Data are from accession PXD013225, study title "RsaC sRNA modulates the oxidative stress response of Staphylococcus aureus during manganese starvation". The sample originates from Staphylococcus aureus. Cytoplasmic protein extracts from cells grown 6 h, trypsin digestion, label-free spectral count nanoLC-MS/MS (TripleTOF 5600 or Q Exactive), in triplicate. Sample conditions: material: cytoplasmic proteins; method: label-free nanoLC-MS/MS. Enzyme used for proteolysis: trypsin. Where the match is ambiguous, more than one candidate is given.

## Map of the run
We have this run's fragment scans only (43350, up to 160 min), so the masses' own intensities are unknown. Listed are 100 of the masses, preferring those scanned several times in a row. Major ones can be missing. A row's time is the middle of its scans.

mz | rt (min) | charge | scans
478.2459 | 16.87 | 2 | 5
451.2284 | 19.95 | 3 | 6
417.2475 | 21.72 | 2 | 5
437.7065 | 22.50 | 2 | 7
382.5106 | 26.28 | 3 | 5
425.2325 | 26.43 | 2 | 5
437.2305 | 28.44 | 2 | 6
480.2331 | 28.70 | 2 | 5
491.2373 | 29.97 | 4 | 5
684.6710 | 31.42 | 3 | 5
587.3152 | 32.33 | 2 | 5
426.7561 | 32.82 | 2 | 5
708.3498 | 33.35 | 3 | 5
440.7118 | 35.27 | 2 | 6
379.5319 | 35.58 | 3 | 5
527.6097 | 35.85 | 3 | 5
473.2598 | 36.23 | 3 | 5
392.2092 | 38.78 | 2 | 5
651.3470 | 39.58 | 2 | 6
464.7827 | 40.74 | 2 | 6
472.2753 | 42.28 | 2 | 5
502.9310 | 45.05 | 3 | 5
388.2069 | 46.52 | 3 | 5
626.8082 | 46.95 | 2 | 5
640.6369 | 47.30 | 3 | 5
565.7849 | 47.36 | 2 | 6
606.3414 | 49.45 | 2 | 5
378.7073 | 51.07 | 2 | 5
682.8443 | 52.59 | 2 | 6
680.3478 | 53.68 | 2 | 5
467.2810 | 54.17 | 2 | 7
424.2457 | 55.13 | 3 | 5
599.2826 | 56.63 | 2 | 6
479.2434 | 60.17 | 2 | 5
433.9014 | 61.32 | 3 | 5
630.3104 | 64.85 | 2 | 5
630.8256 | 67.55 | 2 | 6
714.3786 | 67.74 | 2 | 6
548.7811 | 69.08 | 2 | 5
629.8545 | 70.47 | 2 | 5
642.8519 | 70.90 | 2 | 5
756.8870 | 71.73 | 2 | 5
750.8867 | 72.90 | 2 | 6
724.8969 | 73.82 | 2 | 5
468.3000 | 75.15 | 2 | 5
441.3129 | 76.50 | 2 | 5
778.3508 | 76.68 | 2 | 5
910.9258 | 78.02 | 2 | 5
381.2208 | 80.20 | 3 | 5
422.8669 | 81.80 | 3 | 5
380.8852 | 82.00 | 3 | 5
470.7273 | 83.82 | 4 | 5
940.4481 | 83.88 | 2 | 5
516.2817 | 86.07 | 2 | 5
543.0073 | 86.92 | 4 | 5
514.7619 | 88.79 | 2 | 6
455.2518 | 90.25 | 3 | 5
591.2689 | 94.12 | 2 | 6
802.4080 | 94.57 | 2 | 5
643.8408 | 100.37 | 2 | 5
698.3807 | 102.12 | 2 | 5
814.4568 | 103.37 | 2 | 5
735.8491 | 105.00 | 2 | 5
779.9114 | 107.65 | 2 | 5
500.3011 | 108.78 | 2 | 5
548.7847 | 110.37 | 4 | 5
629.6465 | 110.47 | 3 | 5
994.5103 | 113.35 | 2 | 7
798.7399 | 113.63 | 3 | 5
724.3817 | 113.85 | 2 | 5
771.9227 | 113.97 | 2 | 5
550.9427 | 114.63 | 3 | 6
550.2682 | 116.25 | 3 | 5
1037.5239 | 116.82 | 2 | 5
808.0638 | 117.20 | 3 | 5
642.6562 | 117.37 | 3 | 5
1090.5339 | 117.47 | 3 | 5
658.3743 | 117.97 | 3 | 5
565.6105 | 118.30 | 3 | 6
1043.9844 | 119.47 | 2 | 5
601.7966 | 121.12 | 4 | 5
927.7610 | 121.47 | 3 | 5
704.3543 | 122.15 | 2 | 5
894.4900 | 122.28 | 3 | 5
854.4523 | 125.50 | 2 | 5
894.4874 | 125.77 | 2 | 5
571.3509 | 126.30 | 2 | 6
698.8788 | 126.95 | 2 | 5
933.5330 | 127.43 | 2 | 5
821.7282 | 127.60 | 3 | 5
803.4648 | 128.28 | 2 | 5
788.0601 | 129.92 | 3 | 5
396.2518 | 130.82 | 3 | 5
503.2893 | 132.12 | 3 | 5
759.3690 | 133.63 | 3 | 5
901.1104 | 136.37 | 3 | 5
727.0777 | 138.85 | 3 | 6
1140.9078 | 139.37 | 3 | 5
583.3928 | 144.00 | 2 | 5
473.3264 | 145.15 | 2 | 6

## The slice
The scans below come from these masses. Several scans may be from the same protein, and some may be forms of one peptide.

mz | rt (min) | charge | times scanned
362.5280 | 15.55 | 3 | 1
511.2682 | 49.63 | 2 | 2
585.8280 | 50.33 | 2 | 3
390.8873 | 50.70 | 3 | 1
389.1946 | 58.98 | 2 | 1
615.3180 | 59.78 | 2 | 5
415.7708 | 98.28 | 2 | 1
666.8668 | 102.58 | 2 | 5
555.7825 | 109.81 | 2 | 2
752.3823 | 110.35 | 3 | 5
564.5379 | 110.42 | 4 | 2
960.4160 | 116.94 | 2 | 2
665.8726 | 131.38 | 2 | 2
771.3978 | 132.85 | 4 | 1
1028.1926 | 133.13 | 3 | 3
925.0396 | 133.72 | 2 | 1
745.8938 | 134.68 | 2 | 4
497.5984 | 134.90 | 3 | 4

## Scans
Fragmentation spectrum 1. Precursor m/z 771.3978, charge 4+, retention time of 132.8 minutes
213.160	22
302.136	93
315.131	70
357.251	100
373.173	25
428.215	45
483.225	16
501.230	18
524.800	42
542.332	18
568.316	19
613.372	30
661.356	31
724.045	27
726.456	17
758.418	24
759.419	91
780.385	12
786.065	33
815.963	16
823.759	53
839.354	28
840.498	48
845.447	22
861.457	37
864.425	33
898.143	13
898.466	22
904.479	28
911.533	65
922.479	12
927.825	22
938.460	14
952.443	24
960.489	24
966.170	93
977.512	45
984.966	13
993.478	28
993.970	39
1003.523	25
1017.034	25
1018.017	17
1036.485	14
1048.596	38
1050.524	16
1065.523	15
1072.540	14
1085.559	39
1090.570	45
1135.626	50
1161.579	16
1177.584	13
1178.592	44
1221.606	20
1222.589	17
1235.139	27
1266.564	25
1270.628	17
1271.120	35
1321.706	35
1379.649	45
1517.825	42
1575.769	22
Suggested sequence: SVDAQIIGEHGDTELPVWSHANIAGQPLK
Confidence: firm
Runners-up: none found
Marked peaks: 302.136 -> b3, 315.131 -> int(DAQ), 357.251 -> y3, 373.173 -> b4, 428.215 -> int(DAQI), 483.225 -> b5-H2O, 501.230 -> b5, 524.800 -> y10++, 542.332 -> y5, 568.316 -> y11++, 613.372 -> y6, 661.356 -> y12++, 724.045 -> y20+++, 726.456 -> y7, 759.419 -> y14++, 786.065 -> y22+++, 815.963 -> y15++, 823.759 -> y23+++, 840.498 -> y8, 861.457 -> y24+++, 911.533 -> y9, 927.825 -> y26+++, 966.170 -> y27+++, 1017.034 -> y19++, 1048.596 -> y10, 1050.524 -> b10, 1085.559 -> y20++, 1135.626 -> y11, 1178.592 -> y22++, 1222.589 -> b12, 1235.139 -> y23++, 1271.120 -> b24++, 1321.706 -> y12, 1517.825 -> y14

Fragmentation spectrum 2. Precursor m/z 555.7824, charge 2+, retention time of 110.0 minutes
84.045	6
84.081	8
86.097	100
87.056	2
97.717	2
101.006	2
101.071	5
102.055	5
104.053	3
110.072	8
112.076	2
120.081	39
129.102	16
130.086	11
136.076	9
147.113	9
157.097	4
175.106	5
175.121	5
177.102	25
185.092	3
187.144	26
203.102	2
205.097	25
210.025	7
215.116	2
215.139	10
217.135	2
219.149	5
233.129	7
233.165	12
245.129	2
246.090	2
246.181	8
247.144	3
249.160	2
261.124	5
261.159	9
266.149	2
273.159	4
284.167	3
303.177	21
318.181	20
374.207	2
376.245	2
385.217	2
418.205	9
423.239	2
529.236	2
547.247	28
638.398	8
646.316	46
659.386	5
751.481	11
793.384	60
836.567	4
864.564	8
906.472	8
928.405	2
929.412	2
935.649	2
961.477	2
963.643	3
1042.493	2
Suggested sequence: GFIFVEDAGR
Confidence: firm
Runners-up: none found
Marked peaks: 84.045 -> immonium E-H2O, 86.097 -> immonium L/I, 102.055 -> immonium E, 120.081 -> immonium F, 175.121 -> y1, 177.102 -> a2, 205.097 -> b2, 215.116 -> y2-NH3, 219.149 -> int(FV-CO), 233.165 -> int(FI-CO), 247.144 -> int(FV), 261.159 -> int(FI), 303.177 -> y3, 318.181 -> b3, 418.205 -> y4, 529.236 -> y5-H2O, 547.247 -> y5, 646.316 -> y6, 793.384 -> y7, 906.472 -> y8

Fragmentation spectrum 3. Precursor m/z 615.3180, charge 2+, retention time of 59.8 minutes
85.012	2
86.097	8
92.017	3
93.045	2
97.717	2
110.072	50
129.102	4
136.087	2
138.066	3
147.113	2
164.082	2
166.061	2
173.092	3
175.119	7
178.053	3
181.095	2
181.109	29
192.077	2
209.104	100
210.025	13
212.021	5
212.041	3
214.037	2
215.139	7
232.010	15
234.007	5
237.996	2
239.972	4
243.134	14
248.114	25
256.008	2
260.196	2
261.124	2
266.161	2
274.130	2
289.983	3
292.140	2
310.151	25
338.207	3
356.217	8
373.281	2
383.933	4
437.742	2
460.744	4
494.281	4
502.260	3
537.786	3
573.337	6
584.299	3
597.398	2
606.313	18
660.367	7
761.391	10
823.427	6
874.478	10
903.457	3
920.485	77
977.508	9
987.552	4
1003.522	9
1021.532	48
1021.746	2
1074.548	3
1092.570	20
Suggested sequence: HATPYSPTTVR
Confidence: firm
Runners-up: none found
Marked peaks: 110.072 -> immonium H, 173.092 -> int(AT), 175.119 -> y1, 181.109 -> a2, 209.104 -> b2, 261.124 -> int(PY), 292.140 -> b3-H2O, 310.151 -> b3, 460.744 -> y8++, 502.260 -> y9-H2O++, 537.786 -> y10-H2O++, 573.337 -> y5, 606.313 -> parent-H2O++, 660.367 -> y6, 823.427 -> y7, 903.457 -> y8-NH3, 920.485 -> y8, 1003.522 -> y9-H2O, 1021.532 -> y9, 1092.570 -> y10

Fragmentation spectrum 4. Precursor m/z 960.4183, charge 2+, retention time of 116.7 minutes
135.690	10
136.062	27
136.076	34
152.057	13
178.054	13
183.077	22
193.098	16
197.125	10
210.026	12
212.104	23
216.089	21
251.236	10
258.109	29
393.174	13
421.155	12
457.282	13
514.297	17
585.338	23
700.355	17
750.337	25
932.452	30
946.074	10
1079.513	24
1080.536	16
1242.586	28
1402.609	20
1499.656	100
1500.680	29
Suggested sequence: EAGYPC[Carbamidomethyl]YFTMDAGPNVK
Confidence: firm
Runners-up: none found
Marked peaks: 136.076 -> immonium Y, 183.077 -> b2-H2O, 212.104 -> int(PN), 258.109 -> b3, 421.155 -> int(YPC[Carbamidomethyl]), 457.282 -> y4, 514.297 -> y5, 585.338 -> y6, 700.355 -> y7, 750.337 -> y13++, 932.452 -> y9, 1079.513 -> y10, 1242.586 -> y11, 1402.609 -> y12, 1499.656 -> y13

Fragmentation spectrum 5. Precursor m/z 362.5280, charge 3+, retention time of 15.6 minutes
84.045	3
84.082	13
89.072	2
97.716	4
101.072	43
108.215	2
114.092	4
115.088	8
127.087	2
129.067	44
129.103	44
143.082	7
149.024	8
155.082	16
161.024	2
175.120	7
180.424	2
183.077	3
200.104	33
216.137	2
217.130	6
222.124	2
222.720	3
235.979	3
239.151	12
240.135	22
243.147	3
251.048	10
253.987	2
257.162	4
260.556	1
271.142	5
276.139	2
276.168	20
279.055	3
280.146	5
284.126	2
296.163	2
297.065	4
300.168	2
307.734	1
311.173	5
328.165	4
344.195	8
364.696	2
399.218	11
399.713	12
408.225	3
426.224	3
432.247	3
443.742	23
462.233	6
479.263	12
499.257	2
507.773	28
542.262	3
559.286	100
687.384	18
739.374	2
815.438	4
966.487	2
Suggested sequence: AGAAQKPGETR
Confidence: firm
Runners-up: none found
Marked peaks: 84.045 -> immonium E-H2O, 84.082 -> immonium K-NH3, 101.072 -> a2, 115.088 -> int(AA-CO), 127.087 -> int(PG-CO), 129.067 -> b2, 143.082 -> int(AA), 155.082 -> int(PG), 175.120 -> y1, 200.104 -> b3, 243.147 -> a4, 257.162 -> int(QK), 271.142 -> b4, 276.168 -> y2, 280.146 -> y5++, 284.126 -> int(PGE), 296.163 -> y8+++, 328.165 -> int(GAAQ), 344.195 -> y6++, 399.218 -> y7-H2O++, 399.713 -> y7-NH3++, 408.225 -> y7++, 443.742 -> y8++, 462.233 -> y4, 479.263 -> y9++, 499.257 -> y10-NH3++, 507.773 -> y10++, 542.262 -> y5-NH3, 559.286 -> y5, 687.384 -> y6, 815.438 -> y7

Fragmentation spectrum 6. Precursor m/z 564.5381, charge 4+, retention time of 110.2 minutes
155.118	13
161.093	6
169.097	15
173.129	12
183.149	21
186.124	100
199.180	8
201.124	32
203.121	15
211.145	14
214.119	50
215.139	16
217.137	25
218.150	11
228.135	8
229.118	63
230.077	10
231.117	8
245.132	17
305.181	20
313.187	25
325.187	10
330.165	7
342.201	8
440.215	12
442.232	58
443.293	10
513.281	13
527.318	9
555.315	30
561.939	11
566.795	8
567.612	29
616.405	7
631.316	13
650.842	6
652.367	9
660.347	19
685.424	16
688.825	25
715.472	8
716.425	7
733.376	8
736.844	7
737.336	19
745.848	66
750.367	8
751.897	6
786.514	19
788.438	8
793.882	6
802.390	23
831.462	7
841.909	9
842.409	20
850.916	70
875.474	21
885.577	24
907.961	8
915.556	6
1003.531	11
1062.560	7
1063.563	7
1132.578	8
Suggested sequence: NVVEIPLNDEEQSKFAHSAK
Confidence: firm
Runners-up: none found
Marked peaks: 183.149 -> int(IP-CO), 186.124 -> a2, 201.124 -> y2-NH3, 211.145 -> int(IP), 214.119 -> b2, 218.150 -> y2, 228.135 -> int(LN), 229.118 -> int(VE), 230.077 -> int(ND), 305.181 -> y3, 313.187 -> b3, 325.187 -> int(PLN), 342.201 -> int(VEI), 440.215 -> int(PLND), 442.232 -> b4, 513.281 -> y5, 527.318 -> a5, 555.315 -> b5, 566.795 -> y10++, 567.612 -> y15+++, 631.316 -> y11++, 652.367 -> b6, 660.347 -> y6, 688.825 -> y12++, 736.844 -> y13-H2O++, 737.336 -> y13-NH3++, 745.848 -> y13++, 788.438 -> y7, 793.882 -> y14-NH3++, 802.390 -> y14++, 841.909 -> y15-H2O++, 842.409 -> y15-NH3++, 850.916 -> y15++, 875.474 -> y8, 1003.531 -> y9, 1132.578 -> y10

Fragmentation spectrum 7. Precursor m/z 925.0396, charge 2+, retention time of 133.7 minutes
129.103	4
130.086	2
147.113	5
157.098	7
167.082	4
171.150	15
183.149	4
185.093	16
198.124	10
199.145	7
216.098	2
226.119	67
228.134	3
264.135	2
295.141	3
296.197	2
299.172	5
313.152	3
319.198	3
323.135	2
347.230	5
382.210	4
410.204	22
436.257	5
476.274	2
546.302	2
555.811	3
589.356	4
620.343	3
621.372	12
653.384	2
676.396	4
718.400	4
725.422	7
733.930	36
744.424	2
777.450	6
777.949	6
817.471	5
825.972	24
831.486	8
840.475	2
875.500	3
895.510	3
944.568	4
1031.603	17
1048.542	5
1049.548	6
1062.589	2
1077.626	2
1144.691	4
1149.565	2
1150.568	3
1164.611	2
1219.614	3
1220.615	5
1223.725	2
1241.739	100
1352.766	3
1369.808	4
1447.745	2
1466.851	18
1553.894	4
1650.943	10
Suggested sequence: VVPSPQPISIIELESIK
Confidence: firm
Runners-up: none found
Marked peaks: 129.103 -> y1-H2O, 130.086 -> y1-NH3, 147.113 -> y1, 157.098 -> int(PS-CO), 167.082 -> int(PS-H2O), 171.150 -> a2, 185.093 -> int(PS), 198.124 -> int(PQ-CO), 199.145 -> b2, 226.119 -> int(PQ), 295.141 -> int(SPQ-H2O), 296.197 -> b3, 313.152 -> int(SPQ), 347.230 -> y3, 410.204 -> int(PSPQ), 436.257 -> int(PQPI), 476.274 -> y4, 589.356 -> y5, 620.343 -> int(PSPQPI), 621.372 -> y11++, 676.396 -> y12-H2O++, 718.400 -> y6, 725.422 -> y13-NH3++, 733.930 -> y13++, 777.450 -> y14++, 777.949 -> y14++ M+1, 825.972 -> y15++, 831.486 -> y7, 875.500 -> y16++, 944.568 -> y8, 1031.603 -> y9, 1144.691 -> y10, 1223.725 -> y11-H2O, 1241.739 -> y11, 1352.766 -> y12-NH3, 1369.808 -> y12, 1466.851 -> y13, 1553.894 -> y14, 1650.943 -> y15
Probable second peptide in the scan: QRSGAIINLSSVVGAVGNPGQANYVATK/3 at m/z 924.50, with 319.198 -> y3, 840.475 -> b8, 1048.542 -> y10, 1219.614 -> y12

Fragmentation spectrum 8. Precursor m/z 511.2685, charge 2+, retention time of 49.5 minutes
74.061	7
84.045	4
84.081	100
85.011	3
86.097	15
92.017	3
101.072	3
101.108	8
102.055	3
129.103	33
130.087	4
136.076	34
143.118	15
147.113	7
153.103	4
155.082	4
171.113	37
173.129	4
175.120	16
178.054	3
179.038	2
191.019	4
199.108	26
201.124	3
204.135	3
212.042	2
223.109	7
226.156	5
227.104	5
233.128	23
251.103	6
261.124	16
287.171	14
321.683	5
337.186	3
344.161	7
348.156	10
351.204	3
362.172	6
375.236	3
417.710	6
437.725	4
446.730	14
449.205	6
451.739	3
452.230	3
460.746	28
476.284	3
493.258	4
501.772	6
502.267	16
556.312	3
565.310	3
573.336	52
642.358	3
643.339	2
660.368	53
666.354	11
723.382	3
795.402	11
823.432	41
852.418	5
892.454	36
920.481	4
Against scan 3, the neutral mass is about 208.10 Da lighter. Shared peaks include scan 3's y1, y5, y6, y7, y8 and y8++.
Suggested sequence: TPYSPTTVR
Confidence: firm
Runners-up: none found
Marked peaks: 74.061 -> a1, 136.076 -> immonium Y, 171.113 -> a2, 173.129 -> int(TV-CO), 175.120 -> y1, 199.108 -> b2, 201.124 -> int(TV), 223.109 -> int(YS-CO), 233.128 -> int(PY-CO), 251.103 -> int(YS), 261.124 -> int(PY), 287.171 -> y5++, 321.683 -> y6-H2O++, 344.161 -> b3-H2O, 348.156 -> int(PYS), 362.172 -> b3, 375.236 -> y3, 449.205 -> b4, 451.739 -> y8-H2O++, 452.230 -> y8-NH3++, 460.746 -> y8++, 476.284 -> y4, 502.267 -> parent-H2O++, 556.312 -> y5-NH3, 573.336 -> y5, 642.358 -> y6-H2O, 643.339 -> y6-NH3, 660.368 -> y6, 823.432 -> y7, 920.481 -> y8

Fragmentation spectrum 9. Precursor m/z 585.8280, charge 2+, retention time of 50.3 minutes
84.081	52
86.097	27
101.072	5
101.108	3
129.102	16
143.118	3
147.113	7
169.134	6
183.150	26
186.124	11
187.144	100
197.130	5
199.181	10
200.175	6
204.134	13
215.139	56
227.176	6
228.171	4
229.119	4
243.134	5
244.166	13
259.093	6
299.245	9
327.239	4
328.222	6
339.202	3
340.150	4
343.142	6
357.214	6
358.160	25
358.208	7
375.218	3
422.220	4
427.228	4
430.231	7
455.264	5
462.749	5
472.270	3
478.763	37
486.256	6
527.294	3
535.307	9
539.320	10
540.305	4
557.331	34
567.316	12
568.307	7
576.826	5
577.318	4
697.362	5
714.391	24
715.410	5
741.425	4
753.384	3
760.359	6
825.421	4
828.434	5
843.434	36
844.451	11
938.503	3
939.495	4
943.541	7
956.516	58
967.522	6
Suggested sequence: TLLEQRPEGK
Confidence: firm
Runners-up: none found
Marked peaks: 84.081 -> immonium K-NH3, 86.097 -> immonium L/I, 101.072 -> immonium Q, 101.108 -> immonium K, 129.102 -> y1-H2O, 147.113 -> y1, 186.124 -> y2-H2O, 187.144 -> a2, 197.130 -> b2-H2O, 199.181 -> int(LL-CO), 204.134 -> y2, 215.139 -> b2, 227.176 -> int(LL), 243.134 -> int(LE), 328.222 -> b3, 422.220 -> y7++, 430.231 -> y4, 478.763 -> y8++, 527.294 -> int(LEQR), 535.307 -> y9++, 567.316 -> b5-H2O, 576.826 -> parent-H2O++, 577.318 -> parent-NH3++, 697.362 -> y6-NH3, 714.391 -> y6, 741.425 -> b6, 825.421 -> y7-H2O, 843.434 -> y7, 938.503 -> y8-H2O, 939.495 -> y8-NH3, 956.516 -> y8, 967.522 -> b8

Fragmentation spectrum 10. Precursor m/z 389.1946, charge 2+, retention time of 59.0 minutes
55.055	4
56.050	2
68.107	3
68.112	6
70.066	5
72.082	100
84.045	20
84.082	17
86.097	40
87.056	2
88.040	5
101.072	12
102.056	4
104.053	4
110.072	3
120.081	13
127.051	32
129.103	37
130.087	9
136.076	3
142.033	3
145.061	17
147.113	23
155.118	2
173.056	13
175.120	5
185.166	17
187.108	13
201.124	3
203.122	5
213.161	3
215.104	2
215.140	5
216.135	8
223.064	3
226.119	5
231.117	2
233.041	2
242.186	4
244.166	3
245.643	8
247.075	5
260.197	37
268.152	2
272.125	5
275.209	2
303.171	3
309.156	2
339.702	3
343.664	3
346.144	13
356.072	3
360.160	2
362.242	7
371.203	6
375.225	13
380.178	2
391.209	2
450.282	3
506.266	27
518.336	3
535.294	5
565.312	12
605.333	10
Suggested sequence: GDVMDLK
Confidence: firm
Runners-up: none found
Marked peaks: 72.082 -> immonium V, 84.082 -> immonium K-NH3, 86.097 -> immonium L/I, 88.040 -> immonium D, 104.053 -> immonium M, 129.103 -> y1-H2O, 130.087 -> y1-NH3, 145.061 -> a2, 147.113 -> y1, 173.056 -> b2, 187.108 -> int(DV-CO), 203.122 -> int(VM-CO), 215.104 -> int(DV), 231.117 -> int(VM), 242.186 -> y2-H2O, 247.075 -> int(MD), 260.197 -> y2, 272.125 -> b3, 303.171 -> y5++, 346.144 -> int(DVM), 360.160 -> int(MDL), 375.225 -> y3, 506.266 -> y4, 605.333 -> y5

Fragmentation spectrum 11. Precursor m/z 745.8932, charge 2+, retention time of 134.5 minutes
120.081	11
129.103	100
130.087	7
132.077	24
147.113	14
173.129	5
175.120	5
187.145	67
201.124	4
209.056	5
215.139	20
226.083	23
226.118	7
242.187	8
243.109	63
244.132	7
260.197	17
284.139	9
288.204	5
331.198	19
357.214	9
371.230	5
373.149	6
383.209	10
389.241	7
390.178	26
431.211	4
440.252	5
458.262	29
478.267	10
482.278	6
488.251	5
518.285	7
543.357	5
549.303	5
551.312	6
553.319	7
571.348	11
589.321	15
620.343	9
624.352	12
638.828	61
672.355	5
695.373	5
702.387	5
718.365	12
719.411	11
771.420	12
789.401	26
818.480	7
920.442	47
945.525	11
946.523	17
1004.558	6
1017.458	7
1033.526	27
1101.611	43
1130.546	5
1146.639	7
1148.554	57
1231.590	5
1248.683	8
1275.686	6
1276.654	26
Suggested sequence: TLKDIMAEAEELK
Confidence: firm
Runners-up: none found
Marked peaks: 129.103 -> y1-H2O, 130.087 -> y1-NH3, 147.113 -> y1, 187.145 -> a2, 215.139 -> b2, 242.187 -> y2-H2O, 244.132 -> int(KD), 260.197 -> y2, 357.214 -> int(LKD), 371.230 -> y3-H2O, 389.241 -> y3, 440.252 -> b4-H2O, 458.262 -> b4, 518.285 -> y4, 571.348 -> b5, 589.321 -> y5, 638.828 -> y11++, 695.373 -> y12++, 702.387 -> b6, 718.365 -> y6, 789.401 -> y7, 920.442 -> y8, 1033.526 -> y9, 1130.546 -> y10-H2O, 1148.554 -> y10, 1231.590 -> b11, 1276.654 -> y11

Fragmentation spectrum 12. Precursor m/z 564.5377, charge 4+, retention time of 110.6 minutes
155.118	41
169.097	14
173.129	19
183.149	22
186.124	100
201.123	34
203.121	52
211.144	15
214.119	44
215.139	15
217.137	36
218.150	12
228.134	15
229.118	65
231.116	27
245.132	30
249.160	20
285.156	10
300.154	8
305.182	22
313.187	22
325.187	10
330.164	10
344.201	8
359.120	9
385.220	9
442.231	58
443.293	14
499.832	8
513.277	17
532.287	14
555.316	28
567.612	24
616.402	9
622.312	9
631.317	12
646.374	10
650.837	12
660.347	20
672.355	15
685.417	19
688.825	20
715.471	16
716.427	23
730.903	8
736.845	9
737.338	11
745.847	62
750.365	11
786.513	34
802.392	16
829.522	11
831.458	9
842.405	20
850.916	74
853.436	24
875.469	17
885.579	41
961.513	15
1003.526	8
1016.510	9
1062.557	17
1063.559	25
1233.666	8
The same precursor as scan 6 and at about the same time. The peaks in common include that scan's y8, y9, y11++, y12++, y13++, y14++, y15++ and y15+++.
Suggested sequence: NVVEIPLNDEEQSKFAHSAK
Confidence: firm
Runners-up: none found
Marked peaks: 183.149 -> int(IP-CO), 186.124 -> a2, 201.123 -> y2-NH3, 211.144 -> int(IP), 214.119 -> b2, 218.150 -> y2, 228.134 -> int(LN), 229.118 -> int(VE), 305.182 -> y3, 313.187 -> b3, 325.187 -> int(PLN), 359.120 -> int(NDE), 442.231 -> b4, 513.277 -> y5, 555.316 -> b5, 567.612 -> y15+++, 622.312 -> y11-H2O++, 631.317 -> y11++, 660.347 -> y6, 688.825 -> y12++, 736.845 -> y13-H2O++, 737.338 -> y13-NH3++, 745.847 -> y13++, 802.392 -> y14++, 842.405 -> y15-NH3++, 850.916 -> y15++, 875.469 -> y8, 1003.526 -> y9
Probable second peptide in the scan: VMVQGITGSTALFHTK/3 at m/z 563.97, with 231.116 -> b2, 385.220 -> y3, 532.287 -> y4, 961.513 -> y9, 1062.557 -> y10

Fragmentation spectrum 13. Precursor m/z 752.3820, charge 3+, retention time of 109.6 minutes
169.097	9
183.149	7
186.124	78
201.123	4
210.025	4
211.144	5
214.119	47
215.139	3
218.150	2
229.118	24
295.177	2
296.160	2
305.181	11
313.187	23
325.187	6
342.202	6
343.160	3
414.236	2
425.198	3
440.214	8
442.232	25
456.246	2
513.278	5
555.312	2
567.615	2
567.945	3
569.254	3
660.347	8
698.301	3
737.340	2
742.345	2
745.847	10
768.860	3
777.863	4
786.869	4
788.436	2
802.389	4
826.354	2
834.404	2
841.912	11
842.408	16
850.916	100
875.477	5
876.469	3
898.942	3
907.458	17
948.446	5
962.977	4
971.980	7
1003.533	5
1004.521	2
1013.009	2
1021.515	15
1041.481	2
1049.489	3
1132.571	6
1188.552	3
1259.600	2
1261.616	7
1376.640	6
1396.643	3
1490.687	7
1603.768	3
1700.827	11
The same neutral mass as scan 6, in a different charge state. Recurring here: that scan's y6, y7, y8, y9, y10, y13++, y14++ and y15++.
Suggested sequence: NVVEIPLNDEEQSKFAHSAK
Confidence: firm
Runners-up: none found
Marked peaks: 183.149 -> int(IP-CO), 186.124 -> a2, 201.123 -> y2-NH3, 211.144 -> int(IP), 214.119 -> b2, 218.150 -> y2, 229.118 -> int(VE), 295.177 -> b3-H2O, 296.160 -> b3-NH3, 305.181 -> y3, 313.187 -> b3, 325.187 -> int(PLN), 342.202 -> int(VEI), 343.160 -> int(LND), 414.236 -> a4, 440.214 -> int(PLND), 442.232 -> b4, 513.278 -> y5, 555.312 -> b5, 569.254 -> int(PLNDE), 660.347 -> y6, 698.301 -> int(PLNDEE), 737.340 -> y13-NH3++, 745.847 -> y13++, 788.436 -> y7, 802.389 -> y14++, 841.912 -> y15-H2O++, 842.408 -> y15-NH3++, 850.916 -> y15++, 875.477 -> y8, 898.942 -> b16-NH3++, 907.458 -> b16++, 962.977 -> y17-H2O++, 971.980 -> y17++, 1003.533 -> y9, 1013.009 -> y18-NH3++, 1021.515 -> y18++, 1132.571 -> y10, 1261.616 -> y11, 1376.640 -> y12, 1490.687 -> y13, 1603.768 -> y14, 1700.827 -> y15

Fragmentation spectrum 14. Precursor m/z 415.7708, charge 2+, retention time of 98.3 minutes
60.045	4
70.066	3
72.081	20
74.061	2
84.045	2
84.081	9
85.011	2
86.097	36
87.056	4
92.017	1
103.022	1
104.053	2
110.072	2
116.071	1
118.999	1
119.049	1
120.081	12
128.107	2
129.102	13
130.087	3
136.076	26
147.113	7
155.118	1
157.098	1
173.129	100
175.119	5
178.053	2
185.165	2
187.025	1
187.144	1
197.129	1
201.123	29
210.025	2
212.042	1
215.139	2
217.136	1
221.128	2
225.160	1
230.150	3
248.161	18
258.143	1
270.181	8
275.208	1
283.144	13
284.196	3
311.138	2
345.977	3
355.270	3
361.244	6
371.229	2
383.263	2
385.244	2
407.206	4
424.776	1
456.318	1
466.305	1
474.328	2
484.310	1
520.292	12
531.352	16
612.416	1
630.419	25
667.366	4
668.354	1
Suggested sequence: SLVGLITK
Confidence: firm
Runners-up: none found
Marked peaks: 60.045 -> a1, 72.081 -> immonium V, 74.061 -> immonium T, 84.081 -> immonium K-NH3, 86.097 -> immonium L/I, 129.102 -> y1-H2O, 130.087 -> y1-NH3, 147.113 -> y1, 157.098 -> int(VG), 173.129 -> a2, 187.144 -> int(IT-CO), 197.129 -> int(IT-H2O), 201.123 -> b2, 215.139 -> int(IT), 230.150 -> y2-H2O, 248.161 -> y2, 270.181 -> int(LVG), 284.196 -> int(GLI), 361.244 -> y3, 383.263 -> int(LVGL), 385.244 -> int(GLIT), 456.318 -> y4-H2O, 474.328 -> y4, 531.352 -> y5, 630.419 -> y6

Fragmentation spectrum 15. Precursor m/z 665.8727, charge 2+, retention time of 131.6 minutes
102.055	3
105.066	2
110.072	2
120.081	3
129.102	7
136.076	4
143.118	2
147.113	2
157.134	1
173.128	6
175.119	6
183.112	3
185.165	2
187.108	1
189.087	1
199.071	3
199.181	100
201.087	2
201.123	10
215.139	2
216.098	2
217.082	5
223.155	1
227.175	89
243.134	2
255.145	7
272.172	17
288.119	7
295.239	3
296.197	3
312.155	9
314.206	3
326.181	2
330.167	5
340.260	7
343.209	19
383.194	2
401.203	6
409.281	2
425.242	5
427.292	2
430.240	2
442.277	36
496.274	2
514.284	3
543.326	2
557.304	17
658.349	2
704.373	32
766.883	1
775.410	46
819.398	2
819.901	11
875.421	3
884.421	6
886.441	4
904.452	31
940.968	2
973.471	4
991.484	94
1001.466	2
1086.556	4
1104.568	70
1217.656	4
Suggested sequence: LLLSEAFDVAPR
Confidence: firm
Runners-up: none found
Marked peaks: 102.055 -> immonium E, 120.081 -> immonium F, 173.128 -> int(LS-CO), 175.119 -> y1, 183.112 -> int(LS-H2O), 189.087 -> int(SE-CO), 199.071 -> int(SE-H2O), 199.181 -> a2, 201.087 -> int(EA), 201.123 -> int(LS), 217.082 -> int(SE), 227.175 -> b2, 255.145 -> y2-NH3, 272.172 -> y2, 288.119 -> int(SEA), 296.197 -> int(LLS-H2O), 312.155 -> int(LSE-H2O), 314.206 -> int(LLS), 326.181 -> y3-NH3, 330.167 -> int(LSE), 340.260 -> b3, 343.209 -> y3, 383.194 -> int(DVAP), 401.203 -> int(LSEA), 409.281 -> b4-H2O, 427.292 -> b4, 442.277 -> y4, 557.304 -> y5, 704.373 -> y6, 775.410 -> y7, 886.441 -> y8-H2O, 904.452 -> y8, 973.471 -> y9-H2O, 991.484 -> y9, 1086.556 -> y10-H2O, 1104.568 -> y10, 1217.656 -> y11

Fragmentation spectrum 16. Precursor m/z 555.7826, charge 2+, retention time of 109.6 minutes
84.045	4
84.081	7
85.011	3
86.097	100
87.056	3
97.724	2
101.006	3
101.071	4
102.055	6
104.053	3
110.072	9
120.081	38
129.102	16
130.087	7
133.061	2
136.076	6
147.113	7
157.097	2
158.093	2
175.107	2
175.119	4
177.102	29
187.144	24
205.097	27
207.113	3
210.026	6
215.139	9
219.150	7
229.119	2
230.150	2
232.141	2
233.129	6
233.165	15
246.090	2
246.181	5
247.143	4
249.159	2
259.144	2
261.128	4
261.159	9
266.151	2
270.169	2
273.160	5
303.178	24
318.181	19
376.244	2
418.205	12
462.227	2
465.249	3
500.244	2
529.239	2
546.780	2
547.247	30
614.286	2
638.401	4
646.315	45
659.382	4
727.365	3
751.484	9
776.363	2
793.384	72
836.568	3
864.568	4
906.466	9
Same precursor as scan 2 and at about the same time. Shared peaks include scan 2's b3, y1, y3, y4, y5, y6, y7 and y8.
Suggested sequence: GFIFVEDAGR
Confidence: firm
Runners-up: none found
Marked peaks: 84.045 -> immonium E-H2O, 86.097 -> immonium L/I, 102.055 -> immonium E, 120.081 -> immonium F, 158.093 -> y1-NH3, 175.119 -> y1, 177.102 -> a2, 205.097 -> b2, 219.150 -> int(FV-CO), 229.119 -> int(VE), 232.141 -> y2, 233.165 -> int(FI-CO), 247.143 -> int(FV), 261.159 -> int(FI), 303.178 -> y3, 318.181 -> b3, 418.205 -> y4, 465.249 -> b4, 529.239 -> y5-H2O, 546.780 -> parent-H2O++, 547.247 -> y5, 646.315 -> y6, 776.363 -> y7-NH3, 793.384 -> y7, 906.466 -> y8

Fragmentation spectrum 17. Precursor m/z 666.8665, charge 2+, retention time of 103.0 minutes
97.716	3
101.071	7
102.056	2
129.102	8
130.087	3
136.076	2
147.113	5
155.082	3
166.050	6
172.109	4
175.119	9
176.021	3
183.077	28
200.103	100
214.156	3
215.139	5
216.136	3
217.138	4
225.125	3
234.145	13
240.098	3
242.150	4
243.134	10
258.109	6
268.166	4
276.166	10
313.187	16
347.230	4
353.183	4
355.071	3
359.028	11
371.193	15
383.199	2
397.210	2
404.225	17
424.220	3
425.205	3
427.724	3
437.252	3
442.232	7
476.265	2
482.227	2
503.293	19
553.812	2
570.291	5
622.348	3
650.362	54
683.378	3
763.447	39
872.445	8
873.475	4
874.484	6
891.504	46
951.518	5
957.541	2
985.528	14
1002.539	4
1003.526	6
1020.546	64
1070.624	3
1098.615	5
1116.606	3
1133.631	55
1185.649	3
Suggested sequence: AQIEQIFVQTR
Confidence: firm
Runners-up: none found
Marked peaks: 101.071 -> immonium Q, 102.056 -> immonium E, 172.109 -> a2, 175.119 -> y1, 183.077 -> b2-NH3, 200.103 -> b2, 214.156 -> int(QI-CO), 215.139 -> int(IE-CO), 225.125 -> int(IE-H2O), 240.098 -> int(EQ-H2O), 242.150 -> int(QI), 243.134 -> int(IE), 258.109 -> int(EQ), 276.166 -> y2, 313.187 -> b3, 353.183 -> int(QIE-H2O), 371.193 -> int(QIE), 404.225 -> y3, 424.220 -> b4-H2O, 425.205 -> b4-NH3, 437.252 -> y7-H2O++, 442.232 -> b4, 503.293 -> y4, 570.291 -> b5, 622.348 -> y10-H2O++, 650.362 -> y5, 683.378 -> b6, 763.447 -> y6, 874.484 -> y7-NH3, 891.504 -> y7, 1002.539 -> y8-H2O, 1003.526 -> y8-NH3, 1020.546 -> y8, 1116.606 -> y9-NH3, 1133.631 -> y9

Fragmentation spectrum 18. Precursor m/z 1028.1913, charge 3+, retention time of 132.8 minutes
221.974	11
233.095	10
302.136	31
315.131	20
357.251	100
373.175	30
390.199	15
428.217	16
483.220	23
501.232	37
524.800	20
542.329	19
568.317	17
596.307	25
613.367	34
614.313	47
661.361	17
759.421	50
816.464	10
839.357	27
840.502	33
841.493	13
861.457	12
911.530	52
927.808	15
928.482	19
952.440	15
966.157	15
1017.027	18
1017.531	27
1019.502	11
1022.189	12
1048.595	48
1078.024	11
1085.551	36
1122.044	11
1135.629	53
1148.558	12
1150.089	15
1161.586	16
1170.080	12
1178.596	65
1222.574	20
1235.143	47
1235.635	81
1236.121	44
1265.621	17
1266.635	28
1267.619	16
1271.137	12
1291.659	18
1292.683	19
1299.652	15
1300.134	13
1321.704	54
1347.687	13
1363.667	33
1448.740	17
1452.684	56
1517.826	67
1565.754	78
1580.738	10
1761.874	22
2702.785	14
The same neutral mass as scan 1, at another charge and at about the same time. Shared peaks include that scan's y12++, y14, y14++, y19++, y20++, y22++, y23++ and y27+++.
Suggested sequence: SVDAQIIGEHGDTELPVWSHANIAGQPLK
Confidence: firm
Runners-up: none found
Marked peaks: 302.136 -> b3, 315.131 -> int(DAQ), 357.251 -> y3, 373.175 -> b4, 428.217 -> int(DAQI), 483.220 -> b5-H2O, 501.232 -> b5, 524.800 -> y10++, 542.329 -> y5, 568.317 -> y11++, 596.307 -> b6-H2O, 613.367 -> y6, 614.313 -> b6, 661.361 -> y12++, 759.421 -> y14++, 840.502 -> y8, 911.530 -> y9, 966.157 -> y27+++, 1017.027 -> y19++, 1017.531 -> y19++ M+1, 1022.189 -> parent-H2O+++, 1048.595 -> y10, 1078.024 -> b20-NH3++, 1085.551 -> y20++, 1122.044 -> b21++, 1135.629 -> y11, 1150.089 -> y21++, 1170.080 -> y22-NH3++, 1178.596 -> y22++, 1222.574 -> b12, 1235.143 -> y23++, 1235.635 -> y23++ M+1, 1271.137 -> b24++, 1291.659 -> y24++, 1299.652 -> b25++, 1321.704 -> y12, 1363.667 -> b26++, 1448.740 -> y27++, 1452.684 -> b14, 1517.826 -> y14, 1565.754 -> b15, 1761.874 -> b17

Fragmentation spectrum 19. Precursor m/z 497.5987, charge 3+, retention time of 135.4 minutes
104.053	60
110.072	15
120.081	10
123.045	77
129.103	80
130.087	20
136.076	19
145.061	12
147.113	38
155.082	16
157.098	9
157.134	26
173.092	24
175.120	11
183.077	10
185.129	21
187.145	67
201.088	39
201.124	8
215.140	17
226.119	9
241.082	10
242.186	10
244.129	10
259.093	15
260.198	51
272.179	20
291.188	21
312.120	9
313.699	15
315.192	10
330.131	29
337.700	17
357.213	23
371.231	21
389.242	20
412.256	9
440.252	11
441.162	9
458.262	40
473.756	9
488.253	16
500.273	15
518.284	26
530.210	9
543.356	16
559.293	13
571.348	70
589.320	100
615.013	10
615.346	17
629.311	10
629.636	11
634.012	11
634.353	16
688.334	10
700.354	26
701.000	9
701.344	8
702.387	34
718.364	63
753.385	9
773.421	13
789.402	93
The same neutral mass as scan 11, at another charge. Recurring here: that scan's b6, y1, y2, y3, y4, y5, y6 and y7.
Suggested sequence: TLKDIMAEAEELK
Confidence: firm
Runners-up: none found
Marked peaks: 104.053 -> immonium M, 129.103 -> y1-H2O, 130.087 -> y1-NH3, 147.113 -> y1, 173.092 -> int(AE-CO), 183.077 -> int(AE-H2O), 187.145 -> a2, 201.088 -> int(AE), 215.140 -> b2, 241.082 -> int(EE-H2O), 242.186 -> y2-H2O, 244.129 -> int(KD), 259.093 -> int(EE), 260.198 -> y2, 312.120 -> int(EAE-H2O), 330.131 -> int(EAE), 357.213 -> int(LKD), 371.231 -> y3-H2O, 389.242 -> y3, 440.252 -> b4-H2O, 458.262 -> b4, 488.253 -> int(KDIM), 500.273 -> y4-H2O, 518.284 -> y4, 543.356 -> a5, 571.348 -> b5, 589.320 -> y5, 700.354 -> y6-H2O, 701.344 -> y6-NH3, 702.387 -> b6, 718.364 -> y6, 773.421 -> b7, 789.402 -> y7

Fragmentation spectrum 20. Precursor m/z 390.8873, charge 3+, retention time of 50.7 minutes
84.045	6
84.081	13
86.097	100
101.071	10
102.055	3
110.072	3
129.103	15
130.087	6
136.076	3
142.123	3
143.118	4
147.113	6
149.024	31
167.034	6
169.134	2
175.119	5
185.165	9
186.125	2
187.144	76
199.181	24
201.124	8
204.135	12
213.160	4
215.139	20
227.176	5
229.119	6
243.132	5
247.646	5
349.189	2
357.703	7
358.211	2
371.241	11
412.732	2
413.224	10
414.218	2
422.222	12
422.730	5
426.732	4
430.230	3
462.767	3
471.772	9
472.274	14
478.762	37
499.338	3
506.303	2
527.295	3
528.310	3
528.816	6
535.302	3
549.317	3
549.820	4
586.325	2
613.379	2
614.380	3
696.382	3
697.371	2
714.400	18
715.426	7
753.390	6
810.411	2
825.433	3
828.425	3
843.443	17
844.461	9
The same neutral mass as scan 9, in a different charge state and at about the same time. Shared peaks include scan 9's y1, y2, y4, y6, y7, y7++, y8++ and y9++.
Suggested sequence: TLLEQRPEGK
Confidence: firm
Runners-up: none found
Marked peaks: 84.045 -> immonium E-H2O, 84.081 -> immonium K-NH3, 86.097 -> immonium L/I, 101.071 -> immonium Q, 102.055 -> immonium E, 129.103 -> y1-H2O, 130.087 -> y1-NH3, 147.113 -> y1, 186.125 -> y2-H2O, 187.144 -> a2, 199.181 -> int(LL-CO), 204.135 -> y2, 215.139 -> b2, 227.176 -> int(LL), 243.132 -> int(LE), 349.189 -> y6-NH3++, 357.703 -> y6++, 422.222 -> y7++, 430.230 -> y4, 478.762 -> y8++, 527.295 -> int(LEQR), 535.302 -> y9++, 586.325 -> y5, 696.382 -> y6-H2O, 697.371 -> y6-NH3, 714.400 -> y6, 825.433 -> y7-H2O, 843.443 -> y7

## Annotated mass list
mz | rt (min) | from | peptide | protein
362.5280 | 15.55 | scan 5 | AGAAQKPGETR | ldh1
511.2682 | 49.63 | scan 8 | TPYSPTTVR | ldh1
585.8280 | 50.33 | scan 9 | TLLEQRPEGK | ldh1
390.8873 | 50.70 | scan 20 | TLLEQRPEGK | ldh1
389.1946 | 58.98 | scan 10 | GDVMDLK | ldh1
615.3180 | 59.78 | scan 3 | HATPYSPTTVR | ldh1
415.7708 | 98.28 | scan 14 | SLVGLITK | arcC1
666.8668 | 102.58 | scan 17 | AQIEQIFVQTR | ldh1
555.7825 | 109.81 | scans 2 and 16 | GFIFVEDAGR | arcC1
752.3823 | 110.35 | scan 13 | NVVEIPLNDEEQSKFAHSAK | ldh1
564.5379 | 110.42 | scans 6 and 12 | NVVEIPLNDEEQSKFAHSAK | ldh1
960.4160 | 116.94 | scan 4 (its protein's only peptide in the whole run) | EAGYPC[Carbamidomethyl]YFTMDAGPNVK | mvaD (rests on one peptide)
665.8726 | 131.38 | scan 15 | LLLSEAFDVAPR | ldh1
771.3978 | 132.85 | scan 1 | SVDAQIIGEHGDTELPVWSHANIAGQPLK | ldh1
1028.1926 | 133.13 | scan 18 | SVDAQIIGEHGDTELPVWSHANIAGQPLK | ldh1
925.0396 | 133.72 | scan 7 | VVPSPQPISIIELESIK | arcC1
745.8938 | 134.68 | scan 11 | TLKDIMAEAEELK | ldh1
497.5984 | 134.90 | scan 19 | TLKDIMAEAEELK | ldh1

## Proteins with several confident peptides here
- Scans 1, 3, 5, 6, 8, 9, 10, 11, 12, 13, 15, 17, 18, 19 and 20: 10 peptides of L-lactate dehydrogenase 1 (ldh1, P65255). These scans cover residues 46-63, 82-92, 158-219 and 285-317 of its 317 residues.
- Scans 2, 7, 14 and 16: 3 peptides of Carbamate kinase 1 (arcC1, Q99UU0). These scans cover residues 30-37, 144-153 and 158-174 of its 310 residues.